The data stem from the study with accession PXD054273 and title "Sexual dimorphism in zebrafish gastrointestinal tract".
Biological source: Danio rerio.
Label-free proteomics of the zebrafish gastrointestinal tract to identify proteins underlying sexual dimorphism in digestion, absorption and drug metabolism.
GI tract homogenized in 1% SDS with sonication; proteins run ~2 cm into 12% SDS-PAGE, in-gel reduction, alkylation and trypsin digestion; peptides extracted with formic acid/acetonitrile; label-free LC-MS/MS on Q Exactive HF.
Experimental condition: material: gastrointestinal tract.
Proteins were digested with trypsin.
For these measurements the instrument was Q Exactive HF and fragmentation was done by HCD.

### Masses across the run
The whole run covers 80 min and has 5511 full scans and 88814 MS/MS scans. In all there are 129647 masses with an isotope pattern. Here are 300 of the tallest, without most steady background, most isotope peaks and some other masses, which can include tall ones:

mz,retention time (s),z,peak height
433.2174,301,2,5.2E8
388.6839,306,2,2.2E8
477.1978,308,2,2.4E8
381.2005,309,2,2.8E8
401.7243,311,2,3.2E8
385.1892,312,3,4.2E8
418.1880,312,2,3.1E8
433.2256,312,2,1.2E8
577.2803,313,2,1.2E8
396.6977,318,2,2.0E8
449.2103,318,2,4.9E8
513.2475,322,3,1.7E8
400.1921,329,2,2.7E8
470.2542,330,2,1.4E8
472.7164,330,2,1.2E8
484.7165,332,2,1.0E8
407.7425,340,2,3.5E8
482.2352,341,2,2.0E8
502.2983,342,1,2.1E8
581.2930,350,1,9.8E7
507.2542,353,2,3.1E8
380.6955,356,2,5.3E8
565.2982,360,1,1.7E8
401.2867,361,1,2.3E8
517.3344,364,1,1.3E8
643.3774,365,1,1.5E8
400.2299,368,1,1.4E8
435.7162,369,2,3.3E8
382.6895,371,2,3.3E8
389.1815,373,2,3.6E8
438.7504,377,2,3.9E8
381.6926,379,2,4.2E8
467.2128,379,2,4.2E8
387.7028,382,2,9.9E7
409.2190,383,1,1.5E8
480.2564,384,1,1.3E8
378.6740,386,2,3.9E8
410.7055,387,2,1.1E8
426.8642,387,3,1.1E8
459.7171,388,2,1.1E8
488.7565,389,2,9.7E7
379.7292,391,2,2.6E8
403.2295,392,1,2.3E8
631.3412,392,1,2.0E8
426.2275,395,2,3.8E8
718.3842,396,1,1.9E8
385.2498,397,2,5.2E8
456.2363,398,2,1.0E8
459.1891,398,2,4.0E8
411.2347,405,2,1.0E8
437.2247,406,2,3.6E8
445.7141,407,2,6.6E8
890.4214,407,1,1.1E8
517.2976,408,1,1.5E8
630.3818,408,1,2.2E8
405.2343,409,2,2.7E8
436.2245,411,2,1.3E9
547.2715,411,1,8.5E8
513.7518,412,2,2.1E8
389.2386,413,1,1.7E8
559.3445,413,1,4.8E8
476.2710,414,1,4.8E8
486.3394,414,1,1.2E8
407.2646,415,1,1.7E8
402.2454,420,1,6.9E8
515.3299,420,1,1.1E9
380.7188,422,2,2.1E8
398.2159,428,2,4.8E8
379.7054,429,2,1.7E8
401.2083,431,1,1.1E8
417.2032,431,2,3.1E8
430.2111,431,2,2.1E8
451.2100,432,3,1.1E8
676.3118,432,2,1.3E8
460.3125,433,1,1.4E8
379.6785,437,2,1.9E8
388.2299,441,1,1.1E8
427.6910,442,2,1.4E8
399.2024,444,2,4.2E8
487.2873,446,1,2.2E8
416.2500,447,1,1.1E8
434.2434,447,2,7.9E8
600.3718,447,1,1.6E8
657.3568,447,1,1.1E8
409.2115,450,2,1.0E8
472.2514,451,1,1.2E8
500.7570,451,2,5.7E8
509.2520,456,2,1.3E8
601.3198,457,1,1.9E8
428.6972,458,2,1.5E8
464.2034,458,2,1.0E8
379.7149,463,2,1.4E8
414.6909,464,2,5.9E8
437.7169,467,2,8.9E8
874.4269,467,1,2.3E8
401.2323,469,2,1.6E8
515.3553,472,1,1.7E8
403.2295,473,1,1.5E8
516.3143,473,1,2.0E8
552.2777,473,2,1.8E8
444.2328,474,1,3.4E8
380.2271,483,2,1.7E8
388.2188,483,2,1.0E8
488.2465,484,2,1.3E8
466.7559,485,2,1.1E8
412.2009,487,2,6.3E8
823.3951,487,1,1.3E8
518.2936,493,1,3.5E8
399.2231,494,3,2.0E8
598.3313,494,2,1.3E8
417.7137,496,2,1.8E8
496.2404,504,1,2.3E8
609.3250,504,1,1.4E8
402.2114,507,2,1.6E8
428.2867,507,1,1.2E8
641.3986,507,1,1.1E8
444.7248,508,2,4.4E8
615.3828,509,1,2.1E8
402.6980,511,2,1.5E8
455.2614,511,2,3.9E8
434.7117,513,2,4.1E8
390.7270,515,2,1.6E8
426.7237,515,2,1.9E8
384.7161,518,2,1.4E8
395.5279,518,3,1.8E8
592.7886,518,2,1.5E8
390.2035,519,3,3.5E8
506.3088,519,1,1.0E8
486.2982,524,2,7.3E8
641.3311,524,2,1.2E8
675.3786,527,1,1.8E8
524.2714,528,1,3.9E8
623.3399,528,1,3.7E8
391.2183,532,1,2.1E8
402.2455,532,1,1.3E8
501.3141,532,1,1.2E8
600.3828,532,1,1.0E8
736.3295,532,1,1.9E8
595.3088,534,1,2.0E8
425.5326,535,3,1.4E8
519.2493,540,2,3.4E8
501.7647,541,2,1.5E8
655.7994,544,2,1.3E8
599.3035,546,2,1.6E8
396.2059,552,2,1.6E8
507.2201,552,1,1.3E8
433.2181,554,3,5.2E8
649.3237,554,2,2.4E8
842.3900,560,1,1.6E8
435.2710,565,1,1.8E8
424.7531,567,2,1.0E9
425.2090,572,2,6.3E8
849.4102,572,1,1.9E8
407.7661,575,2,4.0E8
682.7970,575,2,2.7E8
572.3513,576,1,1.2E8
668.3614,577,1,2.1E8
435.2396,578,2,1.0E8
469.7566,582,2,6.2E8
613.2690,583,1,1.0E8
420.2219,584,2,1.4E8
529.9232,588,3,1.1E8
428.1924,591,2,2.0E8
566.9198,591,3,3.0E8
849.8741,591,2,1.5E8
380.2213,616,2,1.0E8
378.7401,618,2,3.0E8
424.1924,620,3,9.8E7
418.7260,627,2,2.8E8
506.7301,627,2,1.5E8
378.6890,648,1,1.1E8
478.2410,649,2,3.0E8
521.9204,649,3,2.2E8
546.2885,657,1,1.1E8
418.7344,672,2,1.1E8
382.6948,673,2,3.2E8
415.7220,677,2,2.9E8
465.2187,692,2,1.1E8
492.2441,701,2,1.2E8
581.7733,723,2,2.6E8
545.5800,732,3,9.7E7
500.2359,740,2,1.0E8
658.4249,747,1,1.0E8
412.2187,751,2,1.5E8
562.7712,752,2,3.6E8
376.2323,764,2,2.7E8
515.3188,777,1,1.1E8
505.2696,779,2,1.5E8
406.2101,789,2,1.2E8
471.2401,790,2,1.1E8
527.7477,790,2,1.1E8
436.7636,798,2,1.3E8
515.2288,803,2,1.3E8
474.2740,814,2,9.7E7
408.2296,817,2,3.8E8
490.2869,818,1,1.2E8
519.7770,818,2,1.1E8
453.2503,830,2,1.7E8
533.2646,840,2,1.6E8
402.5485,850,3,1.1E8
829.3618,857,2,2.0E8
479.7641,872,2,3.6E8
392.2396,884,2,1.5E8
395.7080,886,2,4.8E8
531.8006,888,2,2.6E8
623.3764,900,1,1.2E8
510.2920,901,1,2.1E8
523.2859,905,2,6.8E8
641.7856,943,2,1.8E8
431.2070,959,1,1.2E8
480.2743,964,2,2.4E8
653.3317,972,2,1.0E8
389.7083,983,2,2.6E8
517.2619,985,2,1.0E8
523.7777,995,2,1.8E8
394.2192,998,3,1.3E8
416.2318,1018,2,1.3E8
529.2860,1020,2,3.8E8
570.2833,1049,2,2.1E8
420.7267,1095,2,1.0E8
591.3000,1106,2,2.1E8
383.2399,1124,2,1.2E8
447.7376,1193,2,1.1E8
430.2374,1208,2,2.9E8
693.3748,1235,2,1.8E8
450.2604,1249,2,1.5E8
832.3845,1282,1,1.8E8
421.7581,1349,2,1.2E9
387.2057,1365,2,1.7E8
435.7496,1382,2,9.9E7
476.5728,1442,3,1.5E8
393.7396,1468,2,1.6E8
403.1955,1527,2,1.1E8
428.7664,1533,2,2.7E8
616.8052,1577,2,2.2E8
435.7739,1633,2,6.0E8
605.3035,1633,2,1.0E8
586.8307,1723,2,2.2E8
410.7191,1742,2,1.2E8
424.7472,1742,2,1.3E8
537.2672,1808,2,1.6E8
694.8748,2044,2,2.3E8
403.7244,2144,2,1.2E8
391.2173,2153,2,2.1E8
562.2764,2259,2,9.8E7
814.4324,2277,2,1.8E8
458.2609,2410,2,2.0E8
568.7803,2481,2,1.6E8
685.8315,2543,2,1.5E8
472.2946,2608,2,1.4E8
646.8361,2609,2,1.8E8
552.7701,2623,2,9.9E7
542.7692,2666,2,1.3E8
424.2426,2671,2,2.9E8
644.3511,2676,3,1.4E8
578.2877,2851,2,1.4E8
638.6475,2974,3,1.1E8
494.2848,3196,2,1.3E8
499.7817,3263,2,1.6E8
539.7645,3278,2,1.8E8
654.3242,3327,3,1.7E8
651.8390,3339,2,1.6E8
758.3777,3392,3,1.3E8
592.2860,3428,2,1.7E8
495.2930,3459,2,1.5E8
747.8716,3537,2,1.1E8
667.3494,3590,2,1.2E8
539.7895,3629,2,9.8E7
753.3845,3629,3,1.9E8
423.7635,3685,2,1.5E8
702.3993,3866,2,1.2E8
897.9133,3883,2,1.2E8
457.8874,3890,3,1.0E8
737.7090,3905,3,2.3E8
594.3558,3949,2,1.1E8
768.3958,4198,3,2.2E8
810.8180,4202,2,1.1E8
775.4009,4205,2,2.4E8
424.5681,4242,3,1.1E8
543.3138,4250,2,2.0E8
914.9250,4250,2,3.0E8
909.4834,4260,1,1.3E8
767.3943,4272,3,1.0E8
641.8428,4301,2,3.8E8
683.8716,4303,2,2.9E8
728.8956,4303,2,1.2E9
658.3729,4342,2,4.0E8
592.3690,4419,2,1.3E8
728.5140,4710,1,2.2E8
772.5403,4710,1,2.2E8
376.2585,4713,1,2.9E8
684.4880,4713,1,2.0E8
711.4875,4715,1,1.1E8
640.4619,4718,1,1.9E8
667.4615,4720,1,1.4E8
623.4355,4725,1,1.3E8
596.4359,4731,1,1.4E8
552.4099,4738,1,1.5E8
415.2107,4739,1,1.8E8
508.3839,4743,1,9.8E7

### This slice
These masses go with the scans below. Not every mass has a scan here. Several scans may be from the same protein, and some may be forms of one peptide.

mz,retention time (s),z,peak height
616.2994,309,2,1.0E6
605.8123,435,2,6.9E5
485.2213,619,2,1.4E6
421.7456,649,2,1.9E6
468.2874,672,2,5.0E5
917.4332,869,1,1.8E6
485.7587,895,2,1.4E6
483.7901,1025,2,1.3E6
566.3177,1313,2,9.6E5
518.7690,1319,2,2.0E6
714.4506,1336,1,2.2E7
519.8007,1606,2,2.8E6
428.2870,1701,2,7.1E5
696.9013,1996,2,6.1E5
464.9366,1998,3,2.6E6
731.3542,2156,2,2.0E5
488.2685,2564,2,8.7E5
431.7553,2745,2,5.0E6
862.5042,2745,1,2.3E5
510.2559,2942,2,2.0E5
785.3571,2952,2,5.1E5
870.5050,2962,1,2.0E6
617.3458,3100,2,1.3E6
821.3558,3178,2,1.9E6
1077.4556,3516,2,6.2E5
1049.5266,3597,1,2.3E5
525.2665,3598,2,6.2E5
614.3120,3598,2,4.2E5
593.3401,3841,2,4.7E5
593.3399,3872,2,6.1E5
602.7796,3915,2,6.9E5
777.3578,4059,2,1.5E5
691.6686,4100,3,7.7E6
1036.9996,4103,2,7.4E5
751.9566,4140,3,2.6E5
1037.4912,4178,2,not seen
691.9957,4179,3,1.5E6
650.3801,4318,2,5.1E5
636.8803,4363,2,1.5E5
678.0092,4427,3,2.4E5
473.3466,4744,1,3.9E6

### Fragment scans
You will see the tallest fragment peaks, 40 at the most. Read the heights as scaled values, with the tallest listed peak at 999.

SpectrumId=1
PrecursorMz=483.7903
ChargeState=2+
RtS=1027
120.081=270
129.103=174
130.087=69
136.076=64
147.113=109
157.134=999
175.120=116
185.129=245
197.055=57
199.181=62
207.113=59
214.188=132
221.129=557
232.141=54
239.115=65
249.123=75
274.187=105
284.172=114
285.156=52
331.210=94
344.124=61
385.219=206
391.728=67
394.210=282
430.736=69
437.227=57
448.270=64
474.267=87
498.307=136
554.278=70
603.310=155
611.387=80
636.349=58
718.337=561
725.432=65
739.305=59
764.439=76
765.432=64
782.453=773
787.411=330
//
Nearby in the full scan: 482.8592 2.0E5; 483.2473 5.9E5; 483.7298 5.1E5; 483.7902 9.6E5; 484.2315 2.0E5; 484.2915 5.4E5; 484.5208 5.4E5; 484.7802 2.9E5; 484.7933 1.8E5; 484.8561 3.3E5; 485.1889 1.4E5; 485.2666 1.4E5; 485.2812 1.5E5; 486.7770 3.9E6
Annotated peaks: 147.113 y1; 284.172 y2; 385.219 y3; 498.307 y4; 611.387 y5; 725.432 y6; 782.453 y7; 391.728 y7 2+; 448.270 y8 2+; 185.129 b2; 129.103 y1-H2O; 130.087 y1-NH3; 764.439 y7-H2O; 765.432 y7-NH3; 157.134 a2; 239.115 int. TH; 285.156 int. IGN
Candidates, best first:
* AIGNLITHK: 0.99
Protein: Serine/threonine-protein phosphatase 6 regulatory subunit 2 isoform X1 (ppp6r2b, A0AC58HWN3)

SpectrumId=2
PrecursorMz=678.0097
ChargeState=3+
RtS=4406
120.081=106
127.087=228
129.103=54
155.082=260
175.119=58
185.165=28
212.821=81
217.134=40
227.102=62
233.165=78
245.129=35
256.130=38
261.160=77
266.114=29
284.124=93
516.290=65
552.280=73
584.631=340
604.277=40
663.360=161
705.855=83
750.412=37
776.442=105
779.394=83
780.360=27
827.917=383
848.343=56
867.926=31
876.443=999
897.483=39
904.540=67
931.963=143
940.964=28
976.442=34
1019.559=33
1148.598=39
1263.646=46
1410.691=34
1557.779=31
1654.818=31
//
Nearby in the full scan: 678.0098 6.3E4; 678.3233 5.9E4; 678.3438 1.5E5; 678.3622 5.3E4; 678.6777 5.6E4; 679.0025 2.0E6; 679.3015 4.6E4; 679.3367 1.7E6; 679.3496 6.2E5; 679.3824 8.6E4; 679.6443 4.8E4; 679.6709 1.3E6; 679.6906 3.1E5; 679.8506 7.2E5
Annotated peaks: 175.119 y1; 780.360 y14 2+; 261.160 b2; 245.129 y4-NH3 2+; 233.165 a2; 120.081 imm F
Candidates, best first:
* FIVLC[Carbamidomethyl]GDLVHAM[Oxidation]PGSPFR: 0.60
* something unlisted: 0.40
Protein: Serine/threonine-protein phosphatase CPPED1 (cpped1, Q5U3W0), if the peptide is right
Probably co-isolated: GPEPPFFDEDKLFNQVR (3+, m/z 679.00): 155.082 b2; 284.124 b3; 516.290 y4; 663.360 y5; 776.442 y6; 904.540 y7; 1019.559 y8; 1148.598 y9; 1557.779 y12; 1654.818 y13

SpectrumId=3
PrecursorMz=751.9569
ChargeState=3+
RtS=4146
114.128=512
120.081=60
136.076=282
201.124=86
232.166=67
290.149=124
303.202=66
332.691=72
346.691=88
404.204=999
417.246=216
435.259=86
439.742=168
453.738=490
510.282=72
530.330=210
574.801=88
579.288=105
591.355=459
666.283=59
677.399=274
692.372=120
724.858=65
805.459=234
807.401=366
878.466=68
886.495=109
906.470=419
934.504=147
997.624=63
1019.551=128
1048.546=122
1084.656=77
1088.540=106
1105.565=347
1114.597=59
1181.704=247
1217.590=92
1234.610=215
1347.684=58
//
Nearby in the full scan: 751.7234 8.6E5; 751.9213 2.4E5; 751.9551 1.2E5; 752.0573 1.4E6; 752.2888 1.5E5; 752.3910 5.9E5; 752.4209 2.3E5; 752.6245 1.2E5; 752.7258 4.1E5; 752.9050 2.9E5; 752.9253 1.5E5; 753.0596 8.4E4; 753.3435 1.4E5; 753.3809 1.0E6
Annotated peaks: none
Candidates, best first: no confident match

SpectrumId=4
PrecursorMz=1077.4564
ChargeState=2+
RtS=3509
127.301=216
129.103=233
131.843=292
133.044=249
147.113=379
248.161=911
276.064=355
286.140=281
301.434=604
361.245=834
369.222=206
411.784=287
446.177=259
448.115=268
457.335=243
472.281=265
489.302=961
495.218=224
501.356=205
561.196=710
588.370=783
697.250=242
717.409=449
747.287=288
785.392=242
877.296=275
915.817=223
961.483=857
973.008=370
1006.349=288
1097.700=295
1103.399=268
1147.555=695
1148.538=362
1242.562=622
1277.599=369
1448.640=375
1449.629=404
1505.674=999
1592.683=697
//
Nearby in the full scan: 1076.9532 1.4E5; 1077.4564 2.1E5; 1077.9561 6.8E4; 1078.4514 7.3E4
Annotated peaks: 147.113 y1; 248.161 y2; 361.245 y3; 489.302 y4; 588.370 y5; 717.409 y6; 961.483 y8; 1147.555 y9; 1448.640 y12; 1505.674 y13; 1592.683 y14; 286.140 b3; 446.177 b4; 561.196 b5; 877.296 b9; 1006.349 b10; 129.103 y1-H2O; 472.281 y4-NH3; 276.064 int. DC[Carbamidomethyl]; 448.115 int. GDC[Carbamidomethyl]D; 133.044 imm C(cam)
Candidates, best first:
* IGDC[Carbamidomethyl]DSGGDEWDEEVQLTK via the M+1 peak: 0.99
Protein: Serine/threonine-protein phosphatase CPPED1 (cpped1, Q5U3W0)

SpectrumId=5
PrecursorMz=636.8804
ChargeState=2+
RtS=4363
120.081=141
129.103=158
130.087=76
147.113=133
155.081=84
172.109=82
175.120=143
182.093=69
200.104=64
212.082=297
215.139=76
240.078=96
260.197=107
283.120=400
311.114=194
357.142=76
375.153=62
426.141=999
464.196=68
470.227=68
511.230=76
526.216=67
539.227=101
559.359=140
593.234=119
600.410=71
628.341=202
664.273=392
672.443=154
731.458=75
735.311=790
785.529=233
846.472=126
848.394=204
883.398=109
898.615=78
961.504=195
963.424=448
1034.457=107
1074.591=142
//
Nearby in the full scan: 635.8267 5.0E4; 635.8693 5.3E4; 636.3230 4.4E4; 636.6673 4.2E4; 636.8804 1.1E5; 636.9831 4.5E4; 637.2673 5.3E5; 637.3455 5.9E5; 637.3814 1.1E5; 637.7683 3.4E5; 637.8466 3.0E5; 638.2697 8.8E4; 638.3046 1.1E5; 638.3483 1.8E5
Annotated peaks: 175.120 y1; 559.359 y5; 672.443 y6; 785.529 y7; 898.615 y8; 375.153 b4; 357.142 b4-H2O; 470.227 b5-H2O
Candidates, best first:
* TGDTIIIGLLTR: 0.90
Protein: Apolipoprotein B-100 (apobb.2, A0A8M1RMK1)

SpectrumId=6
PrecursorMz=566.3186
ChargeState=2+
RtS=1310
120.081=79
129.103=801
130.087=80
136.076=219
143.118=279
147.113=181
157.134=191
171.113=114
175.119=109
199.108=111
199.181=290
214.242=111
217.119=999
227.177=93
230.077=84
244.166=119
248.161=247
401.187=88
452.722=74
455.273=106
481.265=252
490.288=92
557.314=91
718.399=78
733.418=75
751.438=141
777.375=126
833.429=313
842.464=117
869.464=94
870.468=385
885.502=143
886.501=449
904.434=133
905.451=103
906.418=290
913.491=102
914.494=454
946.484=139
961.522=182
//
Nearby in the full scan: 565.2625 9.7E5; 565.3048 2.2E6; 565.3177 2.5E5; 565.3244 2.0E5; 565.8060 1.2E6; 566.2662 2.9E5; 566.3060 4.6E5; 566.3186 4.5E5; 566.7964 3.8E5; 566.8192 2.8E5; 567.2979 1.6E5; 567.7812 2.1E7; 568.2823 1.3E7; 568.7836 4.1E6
Annotated peaks: 147.113 y1; 248.161 y2; 490.288 y4; 718.399 y6; 833.429 y7; 961.522 y8; 481.265 y8 2+; 171.113 b2; 129.103 y1-H2O; 130.087 y1-NH3; 143.118 a2; 557.314 p-H2O 2+
Candidates, best first:
* GLKDEVLETK: 0.99
Protein: Poly [ADP-ribose] polymerase (parp14rs1, B0UYL3)

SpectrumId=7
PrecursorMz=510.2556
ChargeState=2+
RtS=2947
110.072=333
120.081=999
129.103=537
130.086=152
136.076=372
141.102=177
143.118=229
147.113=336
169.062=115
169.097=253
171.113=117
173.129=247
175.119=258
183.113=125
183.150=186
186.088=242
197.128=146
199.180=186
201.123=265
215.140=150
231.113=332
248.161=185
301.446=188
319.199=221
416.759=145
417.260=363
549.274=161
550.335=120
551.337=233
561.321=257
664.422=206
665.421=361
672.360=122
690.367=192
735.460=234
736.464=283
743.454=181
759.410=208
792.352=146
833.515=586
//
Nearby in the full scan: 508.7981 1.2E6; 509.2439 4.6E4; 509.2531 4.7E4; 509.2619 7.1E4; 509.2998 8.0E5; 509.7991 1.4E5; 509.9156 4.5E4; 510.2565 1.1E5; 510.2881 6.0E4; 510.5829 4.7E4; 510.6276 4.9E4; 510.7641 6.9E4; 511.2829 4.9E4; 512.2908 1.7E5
Annotated peaks: 147.113 y1; 248.161 y2; 319.199 y3; 561.321 y5; 690.367 y6; 129.103 y1-H2O; 130.086 y1-NH3; 672.360 y6-H2O; 231.113 a2; 120.081 imm F
Candidates, best first:
* [Gln->pyro-Glu]-QFAEEIATK: 0.99
Protein: Carboxylic ester hydrolase (cel.1, Q7SXC0)

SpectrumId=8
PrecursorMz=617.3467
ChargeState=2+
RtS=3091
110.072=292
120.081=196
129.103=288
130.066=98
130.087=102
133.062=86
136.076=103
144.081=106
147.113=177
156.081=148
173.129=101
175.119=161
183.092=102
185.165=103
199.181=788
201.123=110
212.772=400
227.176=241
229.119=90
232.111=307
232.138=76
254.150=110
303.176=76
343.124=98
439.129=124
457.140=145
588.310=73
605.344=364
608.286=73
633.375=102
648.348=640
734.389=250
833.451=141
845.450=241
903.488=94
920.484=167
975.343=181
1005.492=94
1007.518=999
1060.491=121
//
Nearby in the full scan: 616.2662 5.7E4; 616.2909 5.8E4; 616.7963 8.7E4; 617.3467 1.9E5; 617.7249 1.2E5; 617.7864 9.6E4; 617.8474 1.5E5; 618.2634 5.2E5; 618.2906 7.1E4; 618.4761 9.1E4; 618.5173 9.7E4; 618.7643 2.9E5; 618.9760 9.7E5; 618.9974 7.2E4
Annotated peaks: 175.119 y1; 605.344 y5; 303.176 y5 2+; 734.389 y6; 833.451 y7; 920.484 y8; 1007.518 y9; 227.176 b2; 588.310 y5-NH3; 199.181 a2; 173.129 int. IS-CO; 201.123 int. IS; 229.119 int. VE; 120.081 imm F
Candidates, best first:
* LISSVEPVSFR: 0.99
Protein: Serine/threonine-protein phosphatase 6 regulatory subunit 2 isoform X1 (ppp6r2b, A0AC58HWN3)

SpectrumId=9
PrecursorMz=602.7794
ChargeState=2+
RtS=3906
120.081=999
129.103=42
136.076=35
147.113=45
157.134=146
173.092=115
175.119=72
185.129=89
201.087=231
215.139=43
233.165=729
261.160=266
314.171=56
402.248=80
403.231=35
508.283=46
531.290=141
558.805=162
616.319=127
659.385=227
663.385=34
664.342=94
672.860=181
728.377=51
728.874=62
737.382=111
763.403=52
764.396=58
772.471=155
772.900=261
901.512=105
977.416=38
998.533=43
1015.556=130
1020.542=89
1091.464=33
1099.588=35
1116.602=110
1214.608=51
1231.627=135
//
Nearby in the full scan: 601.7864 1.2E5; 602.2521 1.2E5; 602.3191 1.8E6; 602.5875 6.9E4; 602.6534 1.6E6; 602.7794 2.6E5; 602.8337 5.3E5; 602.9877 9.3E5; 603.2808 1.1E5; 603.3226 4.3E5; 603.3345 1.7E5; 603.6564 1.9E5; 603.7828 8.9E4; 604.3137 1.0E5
Annotated peaks: 147.113 y1; 977.416 y7; 1091.464 y8; 129.103 y1-H2O; 120.081 imm F; 136.076 imm Y
Candidates, best first:
* INYDEFFEK: 0.90
Protein: Ubiquinol-cytochrome-c reductase complex assembly factor 1 (uqcc1, Q08CE4)
Probably co-isolated: FLAELDTNEIKENLR (3+, m/z 602.32): 175.119 y1; 261.160 b2; 402.248 y3; 531.290 y4; 659.385 y5; 772.471 y6; 901.512 y7; 1015.556 y8; 1116.602 y9; 1231.627 y10

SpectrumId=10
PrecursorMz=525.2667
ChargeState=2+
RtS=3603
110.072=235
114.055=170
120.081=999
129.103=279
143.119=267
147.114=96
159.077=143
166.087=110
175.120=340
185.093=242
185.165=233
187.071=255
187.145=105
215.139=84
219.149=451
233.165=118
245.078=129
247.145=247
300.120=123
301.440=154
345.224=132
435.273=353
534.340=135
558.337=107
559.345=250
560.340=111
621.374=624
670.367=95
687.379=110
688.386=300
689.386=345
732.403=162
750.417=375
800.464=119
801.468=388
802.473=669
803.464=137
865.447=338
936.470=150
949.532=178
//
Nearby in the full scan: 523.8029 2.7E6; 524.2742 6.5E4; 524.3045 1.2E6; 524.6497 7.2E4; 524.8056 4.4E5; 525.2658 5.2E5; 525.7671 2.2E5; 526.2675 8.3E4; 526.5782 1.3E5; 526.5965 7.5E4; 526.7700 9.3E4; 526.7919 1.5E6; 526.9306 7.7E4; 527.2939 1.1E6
Annotated peaks: 175.120 y1; 435.273 y3; 534.340 y4; 621.374 y5; 750.417 y6; 865.447 y7; 114.055 b1; 185.093 b2; 300.120 b3; 732.403 y6-H2O; 159.077 int. AD-CO; 187.071 int. AD; 219.149 int. VF-CO; 245.078 int. DE; 247.145 int. VF; 120.081 imm F
Candidates, best first:
* [Acetyl]-AADESVFLR: 0.99
Protein: Serine/threonine-protein phosphatase CPPED1 (cpped1, Q5U3W0)

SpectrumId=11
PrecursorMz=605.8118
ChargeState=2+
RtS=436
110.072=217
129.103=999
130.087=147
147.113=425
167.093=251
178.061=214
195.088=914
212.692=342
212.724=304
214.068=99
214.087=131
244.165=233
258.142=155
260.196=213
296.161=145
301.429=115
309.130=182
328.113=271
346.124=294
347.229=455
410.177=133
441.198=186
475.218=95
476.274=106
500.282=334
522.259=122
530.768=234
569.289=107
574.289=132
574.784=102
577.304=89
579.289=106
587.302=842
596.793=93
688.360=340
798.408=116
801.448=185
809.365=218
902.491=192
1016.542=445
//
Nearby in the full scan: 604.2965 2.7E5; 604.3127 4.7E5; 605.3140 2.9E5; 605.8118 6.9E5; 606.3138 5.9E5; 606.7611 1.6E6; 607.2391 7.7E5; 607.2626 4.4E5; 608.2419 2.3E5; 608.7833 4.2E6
Annotated peaks: 147.113 y1; 500.282 y4; 688.360 y6; 801.448 y7; 902.491 y8; 1016.542 y9; 577.304 y10 2+; 195.088 b2; 309.130 b3; 410.177 b4; 129.103 y1-H2O; 130.087 y1-NH3; 258.142 y2-NH3; 167.093 a2; 110.072 imm H
Candidates, best first:
* GHNTITSPQQK: 0.99
Protein: Polypeptide N-acetylgalactosaminyltransferase (galnt3, A0A8M9PT54)

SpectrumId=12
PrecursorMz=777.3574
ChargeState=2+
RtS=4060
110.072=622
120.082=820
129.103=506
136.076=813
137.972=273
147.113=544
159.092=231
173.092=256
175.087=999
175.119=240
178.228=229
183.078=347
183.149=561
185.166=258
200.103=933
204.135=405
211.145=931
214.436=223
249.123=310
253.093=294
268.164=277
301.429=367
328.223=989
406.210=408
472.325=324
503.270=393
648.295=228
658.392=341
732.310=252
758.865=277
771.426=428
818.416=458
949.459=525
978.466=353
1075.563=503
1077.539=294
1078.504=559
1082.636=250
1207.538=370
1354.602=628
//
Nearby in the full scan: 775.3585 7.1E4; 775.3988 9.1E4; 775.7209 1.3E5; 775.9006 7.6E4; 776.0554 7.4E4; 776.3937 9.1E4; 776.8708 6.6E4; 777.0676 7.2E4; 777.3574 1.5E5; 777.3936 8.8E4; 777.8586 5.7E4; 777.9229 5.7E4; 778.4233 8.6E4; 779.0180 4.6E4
Annotated peaks: 175.119 y1; 472.325 y4; 658.392 y6; 818.416 y7; 949.459 y8; 1078.504 y9; 1207.538 y10; 1354.602 y11; 200.103 b2; 183.078 b2-NH3; 120.082 imm F
Candidates, best first:
* AQFEEMC[Carbamidomethyl]ADILAR: 0.99
Protein: Heat shock 70 kDa protein 4 (hspa4b, Q7ZUM5)

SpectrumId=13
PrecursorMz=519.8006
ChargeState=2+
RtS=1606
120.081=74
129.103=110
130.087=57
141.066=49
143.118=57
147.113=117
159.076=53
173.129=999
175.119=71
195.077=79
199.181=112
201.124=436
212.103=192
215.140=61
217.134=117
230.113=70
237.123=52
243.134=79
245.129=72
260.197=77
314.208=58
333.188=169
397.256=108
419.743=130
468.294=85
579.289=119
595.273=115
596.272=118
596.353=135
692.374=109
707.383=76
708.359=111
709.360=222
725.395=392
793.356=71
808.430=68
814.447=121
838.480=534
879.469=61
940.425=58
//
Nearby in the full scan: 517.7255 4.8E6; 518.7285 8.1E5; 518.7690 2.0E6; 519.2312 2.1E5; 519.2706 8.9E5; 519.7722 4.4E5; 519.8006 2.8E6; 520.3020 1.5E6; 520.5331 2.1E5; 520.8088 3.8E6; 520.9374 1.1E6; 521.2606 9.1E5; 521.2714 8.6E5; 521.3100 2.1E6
Annotated peaks: 147.113 y1; 260.197 y2; 397.256 y3; 468.294 y4; 596.353 y5; 725.395 y6; 838.480 y7; 419.743 y7 2+; 201.124 b2; 314.208 b3; 129.103 y1-H2O; 130.087 y1-NH3; 707.383 y6-H2O; 173.129 a2; 215.140 int. LE-CO; 243.134 int. LE
Candidates, best first:
* SLLEQAHLK: 0.99
Protein: Heat shock 70 kDa protein 4 (hspa4b, Q7ZUM5)

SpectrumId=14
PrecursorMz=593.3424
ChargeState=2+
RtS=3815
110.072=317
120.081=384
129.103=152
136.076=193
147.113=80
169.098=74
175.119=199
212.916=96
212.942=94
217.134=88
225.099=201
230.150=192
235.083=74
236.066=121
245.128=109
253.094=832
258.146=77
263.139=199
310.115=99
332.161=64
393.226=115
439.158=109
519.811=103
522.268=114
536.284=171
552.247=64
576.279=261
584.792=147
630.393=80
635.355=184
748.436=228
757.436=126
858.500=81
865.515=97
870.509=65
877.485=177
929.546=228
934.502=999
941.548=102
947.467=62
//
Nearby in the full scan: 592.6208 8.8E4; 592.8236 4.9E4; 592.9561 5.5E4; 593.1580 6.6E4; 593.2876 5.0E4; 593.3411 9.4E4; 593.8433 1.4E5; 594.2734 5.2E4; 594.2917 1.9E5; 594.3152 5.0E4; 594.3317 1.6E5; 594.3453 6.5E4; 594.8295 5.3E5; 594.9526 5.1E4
Annotated peaks: 175.119 y1; 757.436 y6; 870.509 y7; 941.548 y8; 519.811 y9 2+; 245.128 b2; 217.134 a2; 120.081 imm F
Candidates, best first:
* FPAINNLIQR: 0.85
* something unlisted: 0.15
Protein: Golgi SNAP receptor complex member 1 (gosr1, E9QFW9)

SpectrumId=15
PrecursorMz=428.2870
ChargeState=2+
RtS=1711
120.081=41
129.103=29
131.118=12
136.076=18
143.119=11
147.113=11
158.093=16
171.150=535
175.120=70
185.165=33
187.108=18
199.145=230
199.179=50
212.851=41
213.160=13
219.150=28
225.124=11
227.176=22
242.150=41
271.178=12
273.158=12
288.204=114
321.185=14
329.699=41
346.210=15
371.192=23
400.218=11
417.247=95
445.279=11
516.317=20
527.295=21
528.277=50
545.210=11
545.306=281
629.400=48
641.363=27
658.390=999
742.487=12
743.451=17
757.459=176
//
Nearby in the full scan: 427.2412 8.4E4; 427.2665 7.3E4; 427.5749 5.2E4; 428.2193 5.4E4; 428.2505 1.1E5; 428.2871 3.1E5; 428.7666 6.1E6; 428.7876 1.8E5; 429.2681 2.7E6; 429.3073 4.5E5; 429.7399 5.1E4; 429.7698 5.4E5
Annotated peaks: 175.120 y1; 288.204 y2; 516.317 y4; 629.400 y5; 742.487 y6; 227.176 b2; 158.093 y1-NH3; 271.178 y2-NH3; 199.179 a2
Candidates, best first:
* LLLDILR: 0.75
* IIVLEIR: 0.15
* ILLAVAQK: 0.10

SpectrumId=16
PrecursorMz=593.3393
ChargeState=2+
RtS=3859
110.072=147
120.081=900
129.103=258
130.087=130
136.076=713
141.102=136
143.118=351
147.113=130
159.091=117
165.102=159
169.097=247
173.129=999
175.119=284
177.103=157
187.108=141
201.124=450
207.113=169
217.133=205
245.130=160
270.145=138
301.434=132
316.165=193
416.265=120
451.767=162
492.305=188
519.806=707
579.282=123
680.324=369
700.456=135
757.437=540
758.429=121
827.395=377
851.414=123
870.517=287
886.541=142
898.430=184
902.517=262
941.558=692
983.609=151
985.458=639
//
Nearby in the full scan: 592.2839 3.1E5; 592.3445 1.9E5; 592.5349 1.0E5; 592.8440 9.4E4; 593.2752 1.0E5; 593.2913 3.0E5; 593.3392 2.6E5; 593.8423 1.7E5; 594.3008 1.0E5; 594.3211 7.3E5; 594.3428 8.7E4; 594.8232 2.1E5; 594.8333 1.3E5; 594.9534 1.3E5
Same precursor as scan 14. Shared peaks include that scan's b2, y1, y6, y7, y8 and y9 2+.
Annotated peaks: 175.119 y1; 416.265 y3; 757.437 y6; 870.517 y7; 941.558 y8; 519.806 y9 2+; 245.130 b2; 316.165 b3; 217.133 a2; 120.081 imm F
Candidates, best first:
* FPAINNLIQR: 0.99
Protein: Golgi SNAP receptor complex member 1 (gosr1, E9QFW9)

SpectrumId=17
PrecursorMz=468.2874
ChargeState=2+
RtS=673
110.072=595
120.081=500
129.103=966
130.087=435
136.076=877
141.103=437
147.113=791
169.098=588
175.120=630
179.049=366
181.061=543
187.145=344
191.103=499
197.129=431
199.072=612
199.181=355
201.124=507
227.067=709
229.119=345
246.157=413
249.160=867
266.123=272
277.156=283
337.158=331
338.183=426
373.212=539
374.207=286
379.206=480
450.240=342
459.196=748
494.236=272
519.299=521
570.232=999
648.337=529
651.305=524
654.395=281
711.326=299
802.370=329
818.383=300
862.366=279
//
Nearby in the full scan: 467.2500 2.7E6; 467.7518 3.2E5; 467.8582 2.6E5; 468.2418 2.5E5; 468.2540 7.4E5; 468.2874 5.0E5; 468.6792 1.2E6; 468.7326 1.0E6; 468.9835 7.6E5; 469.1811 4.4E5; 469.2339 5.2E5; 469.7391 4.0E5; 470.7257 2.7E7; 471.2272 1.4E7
Annotated peaks: 147.113 y1; 654.395 y6; 169.098 b2; 129.103 y1-H2O; 130.087 y1-NH3; 141.103 a2; 110.072 imm H
Candidates, best first:
* PALHSAVIK: 0.55
* something unlisted: 0.45
Protein: Apolipoprotein B-100 (apobb.2, A0A8M1RMK1), if the peptide is right

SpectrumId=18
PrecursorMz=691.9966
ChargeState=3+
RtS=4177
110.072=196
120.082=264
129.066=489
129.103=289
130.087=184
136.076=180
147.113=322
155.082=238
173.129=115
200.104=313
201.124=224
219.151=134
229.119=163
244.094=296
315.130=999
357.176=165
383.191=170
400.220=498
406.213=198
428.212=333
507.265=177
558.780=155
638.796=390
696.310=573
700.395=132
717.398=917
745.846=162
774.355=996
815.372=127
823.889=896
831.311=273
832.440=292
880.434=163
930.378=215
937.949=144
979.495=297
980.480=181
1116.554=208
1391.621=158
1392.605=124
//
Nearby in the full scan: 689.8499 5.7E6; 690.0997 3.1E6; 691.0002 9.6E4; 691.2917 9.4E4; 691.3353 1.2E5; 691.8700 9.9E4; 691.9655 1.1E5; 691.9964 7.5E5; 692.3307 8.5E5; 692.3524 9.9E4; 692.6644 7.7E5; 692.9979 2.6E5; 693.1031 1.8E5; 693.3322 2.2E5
Annotated peaks: 147.113 y1; 406.213 y3; 507.265 y4; 717.398 y6; 979.495 y8; 1116.554 y9; 558.780 y9 2+; 638.796 y10 2+; 1391.621 y11; 696.310 y11 2+; 745.846 y12 2+; 774.355 y13 2+; 823.889 y14 2+; 880.434 y15 2+; 937.949 y16 2+; 129.066 b2; 200.104 b3; 315.130 b4; 428.212 b5; 129.103 y1-H2O; 130.087 y1-NH3; 815.372 y14-NH3 2+; 400.220 a5; 201.124 int. DI-CO; 229.119 int. DI; 244.094 int. GAD; 357.176 int. GADI; 110.072 imm H; 120.082 imm F
Candidates, best first:
* AGADIVGVN[Deamidated]C[Carbamidomethyl]HFDPLTC[Carbamidomethyl]VK: 0.99
Protein: Betaine--homocysteine S-methyltransferase 1 (bhmt, Q32LQ4)

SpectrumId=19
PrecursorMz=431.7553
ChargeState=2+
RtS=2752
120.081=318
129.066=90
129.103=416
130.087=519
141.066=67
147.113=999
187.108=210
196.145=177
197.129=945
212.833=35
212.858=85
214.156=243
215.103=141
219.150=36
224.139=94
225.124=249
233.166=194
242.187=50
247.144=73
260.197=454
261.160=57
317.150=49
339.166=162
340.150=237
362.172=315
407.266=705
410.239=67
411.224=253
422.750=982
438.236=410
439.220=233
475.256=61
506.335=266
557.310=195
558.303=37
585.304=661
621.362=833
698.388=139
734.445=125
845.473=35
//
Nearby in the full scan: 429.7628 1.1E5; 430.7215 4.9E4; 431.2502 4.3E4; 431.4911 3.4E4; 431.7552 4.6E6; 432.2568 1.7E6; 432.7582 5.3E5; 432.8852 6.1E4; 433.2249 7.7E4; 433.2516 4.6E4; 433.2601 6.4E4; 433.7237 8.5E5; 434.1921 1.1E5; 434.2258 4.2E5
Annotated peaks: 147.113 y1; 260.197 y2; 407.266 y3; 506.335 y4; 621.362 y5; 734.445 y6; 129.103 y1-H2O; 130.087 y1-NH3; 242.187 y2-H2O; 224.139 b2-H2O; 225.124 b2-NH3; 339.166 b3-H2O; 340.150 b3-NH3; 438.236 b4-H2O; 439.220 b4-NH3; 585.304 b5-H2O; 698.388 b6-H2O; 214.156 a2; 422.750 p-H2O 2+; 187.108 int. DV-CO; 215.103 int. DV; 219.150 int. VF-CO; 233.166 int. FI-CO; 247.144 int. VF; 261.160 int. FI; 362.172 int. DVF; 475.256 int. LDVF; 120.081 imm F
Candidates, best first:
* QLDVFIK: 0.99
Protein: Betaine--homocysteine S-methyltransferase 1 (bhmt, Q32LQ4)

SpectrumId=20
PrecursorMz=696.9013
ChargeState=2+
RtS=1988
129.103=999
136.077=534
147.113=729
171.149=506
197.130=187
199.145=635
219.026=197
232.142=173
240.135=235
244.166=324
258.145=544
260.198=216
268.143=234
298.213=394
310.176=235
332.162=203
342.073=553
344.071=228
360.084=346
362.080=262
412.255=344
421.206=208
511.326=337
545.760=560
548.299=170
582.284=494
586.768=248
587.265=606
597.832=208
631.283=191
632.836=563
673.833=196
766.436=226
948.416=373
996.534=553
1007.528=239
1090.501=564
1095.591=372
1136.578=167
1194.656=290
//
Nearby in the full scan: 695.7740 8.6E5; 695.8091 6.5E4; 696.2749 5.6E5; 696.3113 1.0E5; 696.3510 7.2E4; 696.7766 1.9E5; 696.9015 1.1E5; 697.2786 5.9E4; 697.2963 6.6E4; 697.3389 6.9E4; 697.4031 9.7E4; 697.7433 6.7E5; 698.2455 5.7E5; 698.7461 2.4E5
Annotated peaks: 766.436 y6; 996.534 y8; 1095.591 y9; 548.299 y9 2+; 1194.656 y10; 597.832 y10 2+; 199.145 b2; 298.213 b3; 171.149 a2
Candidates, best first:
* VVVVTENNIIHR: 0.90
Protein: Serine/threonine-protein phosphatase CPPED1 (cpped1, Q5U3W0)

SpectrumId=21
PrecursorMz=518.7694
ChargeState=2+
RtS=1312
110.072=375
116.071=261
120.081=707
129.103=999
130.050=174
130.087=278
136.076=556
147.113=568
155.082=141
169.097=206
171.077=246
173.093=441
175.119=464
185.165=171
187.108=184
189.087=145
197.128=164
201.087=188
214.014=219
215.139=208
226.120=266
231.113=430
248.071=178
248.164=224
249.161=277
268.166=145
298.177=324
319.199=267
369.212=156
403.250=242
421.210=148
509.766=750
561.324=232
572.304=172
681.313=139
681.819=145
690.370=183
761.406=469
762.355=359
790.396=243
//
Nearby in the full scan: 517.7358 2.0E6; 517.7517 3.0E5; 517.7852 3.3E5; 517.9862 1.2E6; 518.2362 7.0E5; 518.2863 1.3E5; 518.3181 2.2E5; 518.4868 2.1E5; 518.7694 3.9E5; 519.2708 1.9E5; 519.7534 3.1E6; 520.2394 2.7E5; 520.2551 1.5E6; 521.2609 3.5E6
Against scan 7, the neutral mass is about 17.03 Da heavier. The peaks in common include that scan's y1, y2, y3, y5 and y6.
Annotated peaks: 147.113 y1; 248.164 y2; 319.199 y3; 561.324 y5; 690.370 y6; 761.406 y7; 129.103 y1-H2O; 130.087 y1-NH3; 509.766 p-H2O 2+; 120.081 imm F
Candidates, best first:
* QFAEEIATK: 0.99
Protein: Carboxylic ester hydrolase (cel.1, Q7SXC0)

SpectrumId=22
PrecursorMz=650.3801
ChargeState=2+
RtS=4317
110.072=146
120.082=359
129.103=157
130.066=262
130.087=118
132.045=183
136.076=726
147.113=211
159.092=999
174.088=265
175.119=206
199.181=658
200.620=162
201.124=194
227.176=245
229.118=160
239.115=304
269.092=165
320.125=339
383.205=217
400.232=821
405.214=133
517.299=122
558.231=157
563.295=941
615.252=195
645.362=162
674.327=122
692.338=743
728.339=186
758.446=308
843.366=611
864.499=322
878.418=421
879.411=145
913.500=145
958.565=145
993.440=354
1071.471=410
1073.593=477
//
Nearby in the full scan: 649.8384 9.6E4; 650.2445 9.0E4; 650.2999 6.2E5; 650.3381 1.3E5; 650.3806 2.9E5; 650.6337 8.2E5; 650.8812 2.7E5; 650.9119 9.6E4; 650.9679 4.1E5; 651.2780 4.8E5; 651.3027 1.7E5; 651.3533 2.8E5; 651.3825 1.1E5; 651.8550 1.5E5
Annotated peaks: 147.113 y1; 517.299 y4; 645.362 y5; 758.446 y6; 958.565 y8; 1073.593 y9; 227.176 b2; 129.103 y1-H2O; 130.087 y1-NH3; 199.181 a2
Candidates, best first:
* LLDSLIQELQK: 0.99
Protein: Signal transducer and activator of transcription 5A isoform X1 (stat5a, A0AC58IGS6)
Probably co-isolated: THGFDGLDLDWEYPGAR (3+, m/z 650.30): 175.119 y1; 239.115 b2; 400.232 y4; 558.231 b5; 563.295 y5; 615.252 b6; 692.338 y6; 728.339 b7; 843.366 b8; 878.418 y7

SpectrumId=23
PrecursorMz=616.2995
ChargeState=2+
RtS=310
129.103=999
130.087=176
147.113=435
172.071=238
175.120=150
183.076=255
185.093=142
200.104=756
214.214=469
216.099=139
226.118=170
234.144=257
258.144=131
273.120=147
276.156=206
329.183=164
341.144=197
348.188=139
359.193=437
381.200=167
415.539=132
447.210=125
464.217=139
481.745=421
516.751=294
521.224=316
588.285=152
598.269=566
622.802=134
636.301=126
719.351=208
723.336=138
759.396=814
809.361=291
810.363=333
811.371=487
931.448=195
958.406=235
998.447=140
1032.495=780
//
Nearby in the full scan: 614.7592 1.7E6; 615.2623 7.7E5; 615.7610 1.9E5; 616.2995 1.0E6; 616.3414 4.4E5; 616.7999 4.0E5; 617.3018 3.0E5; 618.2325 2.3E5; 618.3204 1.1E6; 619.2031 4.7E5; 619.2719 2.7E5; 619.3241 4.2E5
Annotated peaks: 147.113 y1; 234.144 y2; 759.396 y7; 931.448 y9; 1032.495 y10; 516.751 y10 2+; 200.104 b2; 998.447 b10; 129.103 y1-H2O; 130.087 y1-NH3; 183.076 b2-NH3; 341.144 b4-NH3
Candidates, best first:
* AQTGDPNKGESK: 0.90
Protein: Carboxylic ester hydrolase (cel.1, Q7SXC0)

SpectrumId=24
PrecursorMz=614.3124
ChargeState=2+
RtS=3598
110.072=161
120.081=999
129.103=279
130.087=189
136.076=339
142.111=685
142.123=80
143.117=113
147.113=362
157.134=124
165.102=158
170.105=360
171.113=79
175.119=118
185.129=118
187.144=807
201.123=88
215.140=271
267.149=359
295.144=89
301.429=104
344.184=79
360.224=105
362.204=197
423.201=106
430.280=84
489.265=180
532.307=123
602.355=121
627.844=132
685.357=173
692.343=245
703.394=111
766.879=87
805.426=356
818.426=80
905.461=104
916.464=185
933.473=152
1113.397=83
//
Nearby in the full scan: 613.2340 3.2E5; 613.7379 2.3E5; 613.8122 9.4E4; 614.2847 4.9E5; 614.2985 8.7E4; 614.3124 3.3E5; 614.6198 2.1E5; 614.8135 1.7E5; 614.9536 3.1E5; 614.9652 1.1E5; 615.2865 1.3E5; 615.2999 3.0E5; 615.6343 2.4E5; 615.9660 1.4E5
Annotated peaks: 147.113 y1; 362.204 y3; 532.307 y5; 692.343 y6; 805.426 y7; 933.473 y8; 295.144 b2; 423.201 b3; 129.103 y1-H2O; 130.087 y1-NH3; 916.464 y8-NH3; 267.149 a2; 120.081 imm F
Candidates, best first:
* FFQLC[Carbamidomethyl]GLSQK: 0.99
Protein: Parvalbumin (pvalb9, Q800A1)

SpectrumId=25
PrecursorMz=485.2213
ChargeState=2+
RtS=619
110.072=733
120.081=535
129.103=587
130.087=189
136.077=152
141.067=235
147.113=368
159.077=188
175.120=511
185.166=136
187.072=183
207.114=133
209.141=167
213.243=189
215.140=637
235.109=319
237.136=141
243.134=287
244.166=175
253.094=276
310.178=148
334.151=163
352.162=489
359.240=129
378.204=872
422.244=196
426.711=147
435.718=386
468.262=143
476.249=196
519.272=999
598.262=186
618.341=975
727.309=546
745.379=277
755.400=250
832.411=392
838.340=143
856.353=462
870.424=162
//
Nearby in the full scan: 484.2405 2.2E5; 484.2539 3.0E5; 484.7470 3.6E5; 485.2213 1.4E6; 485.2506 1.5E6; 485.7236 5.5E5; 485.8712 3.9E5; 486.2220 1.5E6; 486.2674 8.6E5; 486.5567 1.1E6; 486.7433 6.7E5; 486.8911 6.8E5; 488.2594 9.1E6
Annotated peaks: 147.113 y1; 310.178 y2; 598.262 y4; 727.309 y5; 856.353 y6; 243.134 b2; 129.103 y1-H2O; 130.087 y1-NH3; 838.340 y6-H2O; 215.140 a2; 136.077 imm Y
Candidates, best first:
* LEEC[Carbamidomethyl]QYK: 0.99
Protein: Polypeptide N-acetylgalactosaminyltransferase (galnt3, A0A8M9PT54)

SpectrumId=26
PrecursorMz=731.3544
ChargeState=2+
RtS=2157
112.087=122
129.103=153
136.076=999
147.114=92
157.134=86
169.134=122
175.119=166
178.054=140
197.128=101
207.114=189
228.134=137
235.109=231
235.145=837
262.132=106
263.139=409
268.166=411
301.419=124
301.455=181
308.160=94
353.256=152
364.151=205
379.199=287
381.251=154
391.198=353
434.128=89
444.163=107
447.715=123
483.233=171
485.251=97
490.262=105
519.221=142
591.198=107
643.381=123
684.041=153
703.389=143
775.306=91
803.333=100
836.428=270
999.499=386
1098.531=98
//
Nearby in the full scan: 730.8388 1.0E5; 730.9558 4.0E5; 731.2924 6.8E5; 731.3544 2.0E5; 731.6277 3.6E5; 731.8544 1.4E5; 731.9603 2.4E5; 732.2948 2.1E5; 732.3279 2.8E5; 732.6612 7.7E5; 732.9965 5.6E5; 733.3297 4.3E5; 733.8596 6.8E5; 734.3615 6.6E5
Annotated peaks: 147.114 y1; 490.262 y4; 836.428 y7; 999.499 y8; 235.109 b2; 364.151 b3; 129.103 y1-H2O; 207.114 a2; 136.076 imm Y
Candidates, best first:
* YAEVYFAQSQQK: 0.90
Protein: Malectin (mlec, A9C3P0)

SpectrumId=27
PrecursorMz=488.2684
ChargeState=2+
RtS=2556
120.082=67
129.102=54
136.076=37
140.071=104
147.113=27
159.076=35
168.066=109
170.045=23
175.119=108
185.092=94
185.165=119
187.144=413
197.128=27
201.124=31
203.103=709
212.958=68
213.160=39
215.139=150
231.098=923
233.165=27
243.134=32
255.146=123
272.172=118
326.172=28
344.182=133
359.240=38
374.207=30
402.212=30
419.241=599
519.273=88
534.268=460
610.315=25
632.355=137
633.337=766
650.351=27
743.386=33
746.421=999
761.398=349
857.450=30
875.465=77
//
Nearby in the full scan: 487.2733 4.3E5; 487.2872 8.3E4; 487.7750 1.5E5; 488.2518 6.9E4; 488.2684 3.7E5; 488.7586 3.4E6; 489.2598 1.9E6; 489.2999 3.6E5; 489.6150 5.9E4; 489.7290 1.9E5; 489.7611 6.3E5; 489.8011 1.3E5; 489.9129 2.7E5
Annotated peaks: 175.119 y1; 359.240 y3; 519.273 y4; 632.355 y5; 761.398 y6; 215.139 b2; 344.182 b3; 743.386 y6-H2O; 857.450 y7-NH3; 197.128 b2-H2O; 326.172 b3-H2O; 187.144 a2
Candidates, best first:
* TLELC[Carbamidomethyl]IAR: 0.99
Protein: Tripeptidyl-peptidase 2 (tpp2, R4GDQ0)

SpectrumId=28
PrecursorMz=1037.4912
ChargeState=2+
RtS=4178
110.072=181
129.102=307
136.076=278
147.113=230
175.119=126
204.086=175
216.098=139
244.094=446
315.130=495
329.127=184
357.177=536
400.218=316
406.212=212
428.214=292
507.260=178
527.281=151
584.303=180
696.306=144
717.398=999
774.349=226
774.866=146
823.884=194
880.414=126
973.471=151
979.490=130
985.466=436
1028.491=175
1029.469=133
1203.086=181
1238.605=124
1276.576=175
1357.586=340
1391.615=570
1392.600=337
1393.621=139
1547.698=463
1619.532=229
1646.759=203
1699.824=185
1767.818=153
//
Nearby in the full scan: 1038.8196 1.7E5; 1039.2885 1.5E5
The same neutral mass as scan 18, in a different charge state and at about the same time. Shared peaks include that scan's y3, y4, y6, y8, y11, y11 2+, y13 2+ and y14 2+.
Annotated peaks: 147.113 y1; 406.212 y3; 507.260 y4; 717.398 y6; 979.490 y8; 1276.576 y10; 1391.615 y11; 696.306 y11 2+; 1547.698 y13; 774.349 y13 2+; 1646.759 y14; 823.884 y14 2+; 973.471 y17 2+; 315.130 b4; 428.214 b5; 527.281 b6; 584.303 b7; 1357.586 b13; 129.102 y1-H2O; 400.218 a5; 1028.491 p-H2O 2+; 244.094 int. GAD; 357.177 int. GADI; 110.072 imm H
Candidates, best first:
* AGADIVGVN[Deamidated]C[Carbamidomethyl]HFDPLTC[Carbamidomethyl]VK: 0.98
Protein: Betaine--homocysteine S-methyltransferase 1 (bhmt, Q32LQ4)

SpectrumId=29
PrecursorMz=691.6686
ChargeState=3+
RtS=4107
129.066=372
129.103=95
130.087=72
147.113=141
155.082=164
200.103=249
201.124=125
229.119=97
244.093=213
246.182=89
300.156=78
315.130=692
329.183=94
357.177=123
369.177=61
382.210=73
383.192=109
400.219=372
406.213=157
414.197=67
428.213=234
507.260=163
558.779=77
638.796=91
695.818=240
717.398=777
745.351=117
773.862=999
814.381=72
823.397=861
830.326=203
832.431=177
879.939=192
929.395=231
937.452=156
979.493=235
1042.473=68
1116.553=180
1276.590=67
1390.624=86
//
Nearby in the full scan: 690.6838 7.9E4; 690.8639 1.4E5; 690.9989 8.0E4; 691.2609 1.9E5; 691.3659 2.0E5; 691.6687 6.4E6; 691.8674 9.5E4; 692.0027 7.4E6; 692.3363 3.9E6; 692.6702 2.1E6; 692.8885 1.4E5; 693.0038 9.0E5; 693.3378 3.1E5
Against scan 28, the neutral mass is about 0.98 Da lighter. The peaks in common include that scan's b4, b5, y1, y3, y4, y6, y8 and y10. Moved by the same mass, divided by the ion's charge: that scan's y11 to 1390.624, y11 2+ to 695.818, y13 2+ to 773.862, y14 2+ to 823.397.
Annotated peaks: 147.113 y1; 246.182 y2; 406.213 y3; 507.260 y4; 717.398 y6; 832.431 y7; 979.493 y8; 1116.553 y9; 558.779 y9 2+; 1276.590 y10; 638.796 y10 2+; 1390.624 y11; 695.818 y11 2+; 745.351 y12 2+; 773.862 y13 2+; 823.397 y14 2+; 879.939 y15 2+; 937.452 y16 2+; 129.066 b2; 200.103 b3; 315.130 b4; 428.213 b5; 129.103 y1-H2O; 130.087 y1-NH3; 400.219 a5; 201.124 int. DI-CO; 229.119 int. DI; 244.093 int. GAD; 300.156 int. ADI; 357.177 int. GADI
Candidates, best first:
* AGADIVGVNC[Carbamidomethyl]HFDPLTC[Carbamidomethyl]VK: 0.99
Protein: Betaine--homocysteine S-methyltransferase 1 (bhmt, Q32LQ4)

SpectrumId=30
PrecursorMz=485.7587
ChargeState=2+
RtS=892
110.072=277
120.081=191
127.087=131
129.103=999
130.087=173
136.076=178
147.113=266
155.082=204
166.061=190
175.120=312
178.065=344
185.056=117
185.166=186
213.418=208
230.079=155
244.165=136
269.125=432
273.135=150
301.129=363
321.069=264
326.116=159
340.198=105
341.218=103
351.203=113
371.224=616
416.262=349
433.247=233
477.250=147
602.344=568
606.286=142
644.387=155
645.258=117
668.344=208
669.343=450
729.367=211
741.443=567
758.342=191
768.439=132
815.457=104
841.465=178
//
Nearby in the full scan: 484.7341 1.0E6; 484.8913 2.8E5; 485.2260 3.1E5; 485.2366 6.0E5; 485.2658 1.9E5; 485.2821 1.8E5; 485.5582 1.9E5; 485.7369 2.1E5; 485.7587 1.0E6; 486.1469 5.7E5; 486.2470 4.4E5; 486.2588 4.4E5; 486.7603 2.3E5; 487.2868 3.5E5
Annotated peaks: 147.113 y1; 244.165 y2; 341.218 y3; 644.387 y5; 741.443 y6; 371.224 y6 2+; 230.079 b2; 129.103 y1-H2O; 130.087 y1-NH3; 477.250 p-NH3 2+; 120.081 imm F
Candidates, best first:
* DNPFRPPK: 0.99
Protein: Guanine nucleotide-binding protein subunit gamma (si:ch211-286b5.5, R4GE45)

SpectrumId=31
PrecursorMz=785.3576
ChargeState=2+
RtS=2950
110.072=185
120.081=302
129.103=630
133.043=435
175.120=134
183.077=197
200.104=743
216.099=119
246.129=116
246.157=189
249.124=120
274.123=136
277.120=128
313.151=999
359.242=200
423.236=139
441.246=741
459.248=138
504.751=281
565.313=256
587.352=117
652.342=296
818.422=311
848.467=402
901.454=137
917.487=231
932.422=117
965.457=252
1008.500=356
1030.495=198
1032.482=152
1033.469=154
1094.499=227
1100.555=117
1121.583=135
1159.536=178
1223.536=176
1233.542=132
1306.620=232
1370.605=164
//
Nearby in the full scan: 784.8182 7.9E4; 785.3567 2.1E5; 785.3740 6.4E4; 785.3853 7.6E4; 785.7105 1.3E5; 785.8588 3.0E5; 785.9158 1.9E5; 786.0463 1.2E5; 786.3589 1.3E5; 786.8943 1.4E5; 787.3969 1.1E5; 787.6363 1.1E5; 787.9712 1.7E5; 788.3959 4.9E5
Against scan 12, the neutral mass is about 16.00 Da heavier. Shared peaks include scan 12's b2, y1 and y7. Shifted by that mass: that scan's y8 to 965.457, y9 to 1094.499, y10 to 1223.536, y11 to 1370.605.
Annotated peaks: 175.120 y1; 246.157 y2; 359.242 y3; 587.352 y5; 818.422 y7; 965.457 y8; 1094.499 y9; 1223.536 y10; 1370.605 y11; 200.104 b2; 901.454 y8-CH4SO; 1030.495 y9-CH4SO; 1159.536 y10-CH4SO; 1306.620 y11-CH4SO; 183.077 b2-NH3; 120.081 imm F; 133.043 imm C(cam)
Candidates, best first:
* AQFEEM[Oxidation]C[Carbamidomethyl]ADILAR: 0.99
Protein: Heat shock 70 kDa protein 4 (hspa4b, Q7ZUM5)

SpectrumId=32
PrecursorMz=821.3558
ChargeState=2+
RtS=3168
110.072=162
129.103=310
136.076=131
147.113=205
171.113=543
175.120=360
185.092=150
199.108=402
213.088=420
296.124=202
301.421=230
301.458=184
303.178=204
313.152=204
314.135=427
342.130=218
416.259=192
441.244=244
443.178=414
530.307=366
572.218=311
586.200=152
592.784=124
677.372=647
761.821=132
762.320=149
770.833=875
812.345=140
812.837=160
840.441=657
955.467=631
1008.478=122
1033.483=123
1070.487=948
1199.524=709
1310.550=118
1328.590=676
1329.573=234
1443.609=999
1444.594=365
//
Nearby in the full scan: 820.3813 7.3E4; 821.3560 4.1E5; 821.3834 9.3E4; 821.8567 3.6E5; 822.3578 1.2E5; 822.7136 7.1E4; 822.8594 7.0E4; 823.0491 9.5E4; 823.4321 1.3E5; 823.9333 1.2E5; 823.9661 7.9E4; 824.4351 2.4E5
Annotated peaks: 175.120 y1; 303.178 y2; 416.259 y3; 530.307 y4; 677.372 y5; 840.441 y6; 955.467 y7; 1070.487 y8; 1199.524 y9; 1328.590 y10; 1443.609 y11; 770.833 y12 2+; 199.108 b2; 314.135 b3; 443.178 b4; 572.218 b5; 1310.550 y10-H2O; 761.821 y12-H2O 2+; 762.320 y12-NH3 2+; 296.124 b3-H2O; 171.113 a2; 812.345 p-H2O 2+; 812.837 p-NH3 2+; 185.092 int. PD-CO; 213.088 int. PD; 342.130 int. PDE; 586.200 int. PDEED; 136.076 imm Y
Candidates, best first:
* TPDEEDDYFNLQR: 0.99
Protein: Serine/threonine-protein phosphatase CPPED1 (cpped1, Q5U3W0)

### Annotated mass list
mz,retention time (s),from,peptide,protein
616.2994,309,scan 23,AQTGDPNKGESK,cel.1
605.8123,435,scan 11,GHNTITSPQQK,galnt3
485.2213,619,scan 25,LEEC[Carbamidomethyl]QYK,galnt3
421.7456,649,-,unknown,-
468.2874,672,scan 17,PALHSAVIK (uncertain),"apobb.2, if the peptide is right"
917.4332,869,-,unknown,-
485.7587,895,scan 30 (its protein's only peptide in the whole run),DNPFRPPK,si:ch211-286b5.5 (rests on one peptide)
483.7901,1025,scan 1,AIGNLITHK,ppp6r2b
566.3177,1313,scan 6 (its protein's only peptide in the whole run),GLKDEVLETK,parp14rs1 (rests on one peptide)
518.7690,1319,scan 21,QFAEEIATK,cel.1
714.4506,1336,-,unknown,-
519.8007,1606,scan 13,SLLEQAHLK,hspa4b
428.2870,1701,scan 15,LLLDILR (uncertain),-
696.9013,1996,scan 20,VVVVTENNIIHR,cpped1
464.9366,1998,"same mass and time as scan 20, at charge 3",VVVVTENNIIHR,cpped1
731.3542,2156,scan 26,YAEVYFAQSQQK,mlec
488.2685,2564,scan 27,TLELC[Carbamidomethyl]IAR,tpp2
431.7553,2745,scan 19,QLDVFIK,bhmt
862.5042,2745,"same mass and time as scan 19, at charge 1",QLDVFIK,bhmt
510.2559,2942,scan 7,[Gln->pyro-Glu]-QFAEEIATK,cel.1
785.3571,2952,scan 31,AQFEEM[Oxidation]C[Carbamidomethyl]ADILAR,hspa4b
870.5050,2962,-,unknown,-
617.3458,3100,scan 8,LISSVEPVSFR,ppp6r2b
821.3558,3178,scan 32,TPDEEDDYFNLQR,cpped1
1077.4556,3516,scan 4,IGDC[Carbamidomethyl]DSGGDEWDEEVQLTK via the M+1 peak,cpped1
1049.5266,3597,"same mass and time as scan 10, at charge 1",[Acetyl]-AADESVFLR,cpped1
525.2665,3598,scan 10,[Acetyl]-AADESVFLR,cpped1
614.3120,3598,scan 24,FFQLC[Carbamidomethyl]GLSQK,pvalb9
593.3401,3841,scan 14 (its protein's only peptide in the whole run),FPAINNLIQR,gosr1 (rests on one peptide)
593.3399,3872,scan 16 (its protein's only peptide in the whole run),FPAINNLIQR,gosr1 (rests on one peptide)
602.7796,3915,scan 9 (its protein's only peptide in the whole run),INYDEFFEK,uqcc1 (rests on one peptide)
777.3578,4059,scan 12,AQFEEMC[Carbamidomethyl]ADILAR,hspa4b
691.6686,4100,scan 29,AGADIVGVNC[Carbamidomethyl]HFDPLTC[Carbamidomethyl]VK,bhmt
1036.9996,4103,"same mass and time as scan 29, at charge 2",AGADIVGVNC[Carbamidomethyl]HFDPLTC[Carbamidomethyl]VK,bhmt
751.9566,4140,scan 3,unknown,-
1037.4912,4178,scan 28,AGADIVGVN[Deamidated]C[Carbamidomethyl]HFDPLTC[Carbamidomethyl]VK,bhmt
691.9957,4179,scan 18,AGADIVGVN[Deamidated]C[Carbamidomethyl]HFDPLTC[Carbamidomethyl]VK,bhmt
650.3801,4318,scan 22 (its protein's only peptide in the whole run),LLDSLIQELQK,stat5a (rests on one peptide)
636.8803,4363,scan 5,TGDTIIIGLLTR,apobb.2
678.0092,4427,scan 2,FIVLC[Carbamidomethyl]GDLVHAM[Oxidation]PGSPFR (uncertain),"cpped1, if the peptide is right"
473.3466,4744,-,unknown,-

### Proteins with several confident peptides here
- Scans 1 and 8: 2 peptides of Serine/threonine-protein phosphatase 6 regulatory subunit 2 isoform X1 (ppp6r2b, A0AC58HWN3). These scans cover residues 127-135 and 169-179 of its 861 residues.
- Scans 4, 10, 20 and 32: 4 peptides of Serine/threonine-protein phosphatase CPPED1 (cpped1, Q5U3W0). These scans cover residues 2-10, 49-67, 210-222 and 277-288 of its 309 residues. Scan 2 may belong here too.
- Scans 7, 21 and 23: 2 peptides of Carboxylic ester hydrolase (cel.1, Q7SXC0). These scans cover residues 252-260 and 488-499 of its 550 residues.
- Scans 11 and 25: 2 peptides of Polypeptide N-acetylgalactosaminyltransferase (galnt3, A0A8M9PT54). These scans cover residues 566-583 of its 625 residues.
- Scans 12, 13 and 31: 2 peptides of Heat shock 70 kDa protein 4 (hspa4b, Q7ZUM5). These scans cover residues 304-316 and 323-331 of its 840 residues.
- Scans 18, 19, 28 and 29: 2 peptides of Betaine--homocysteine S-methyltransferase 1 (bhmt, Q32LQ4). These scans cover residues 139-145 and 203-221 of its 400 residues.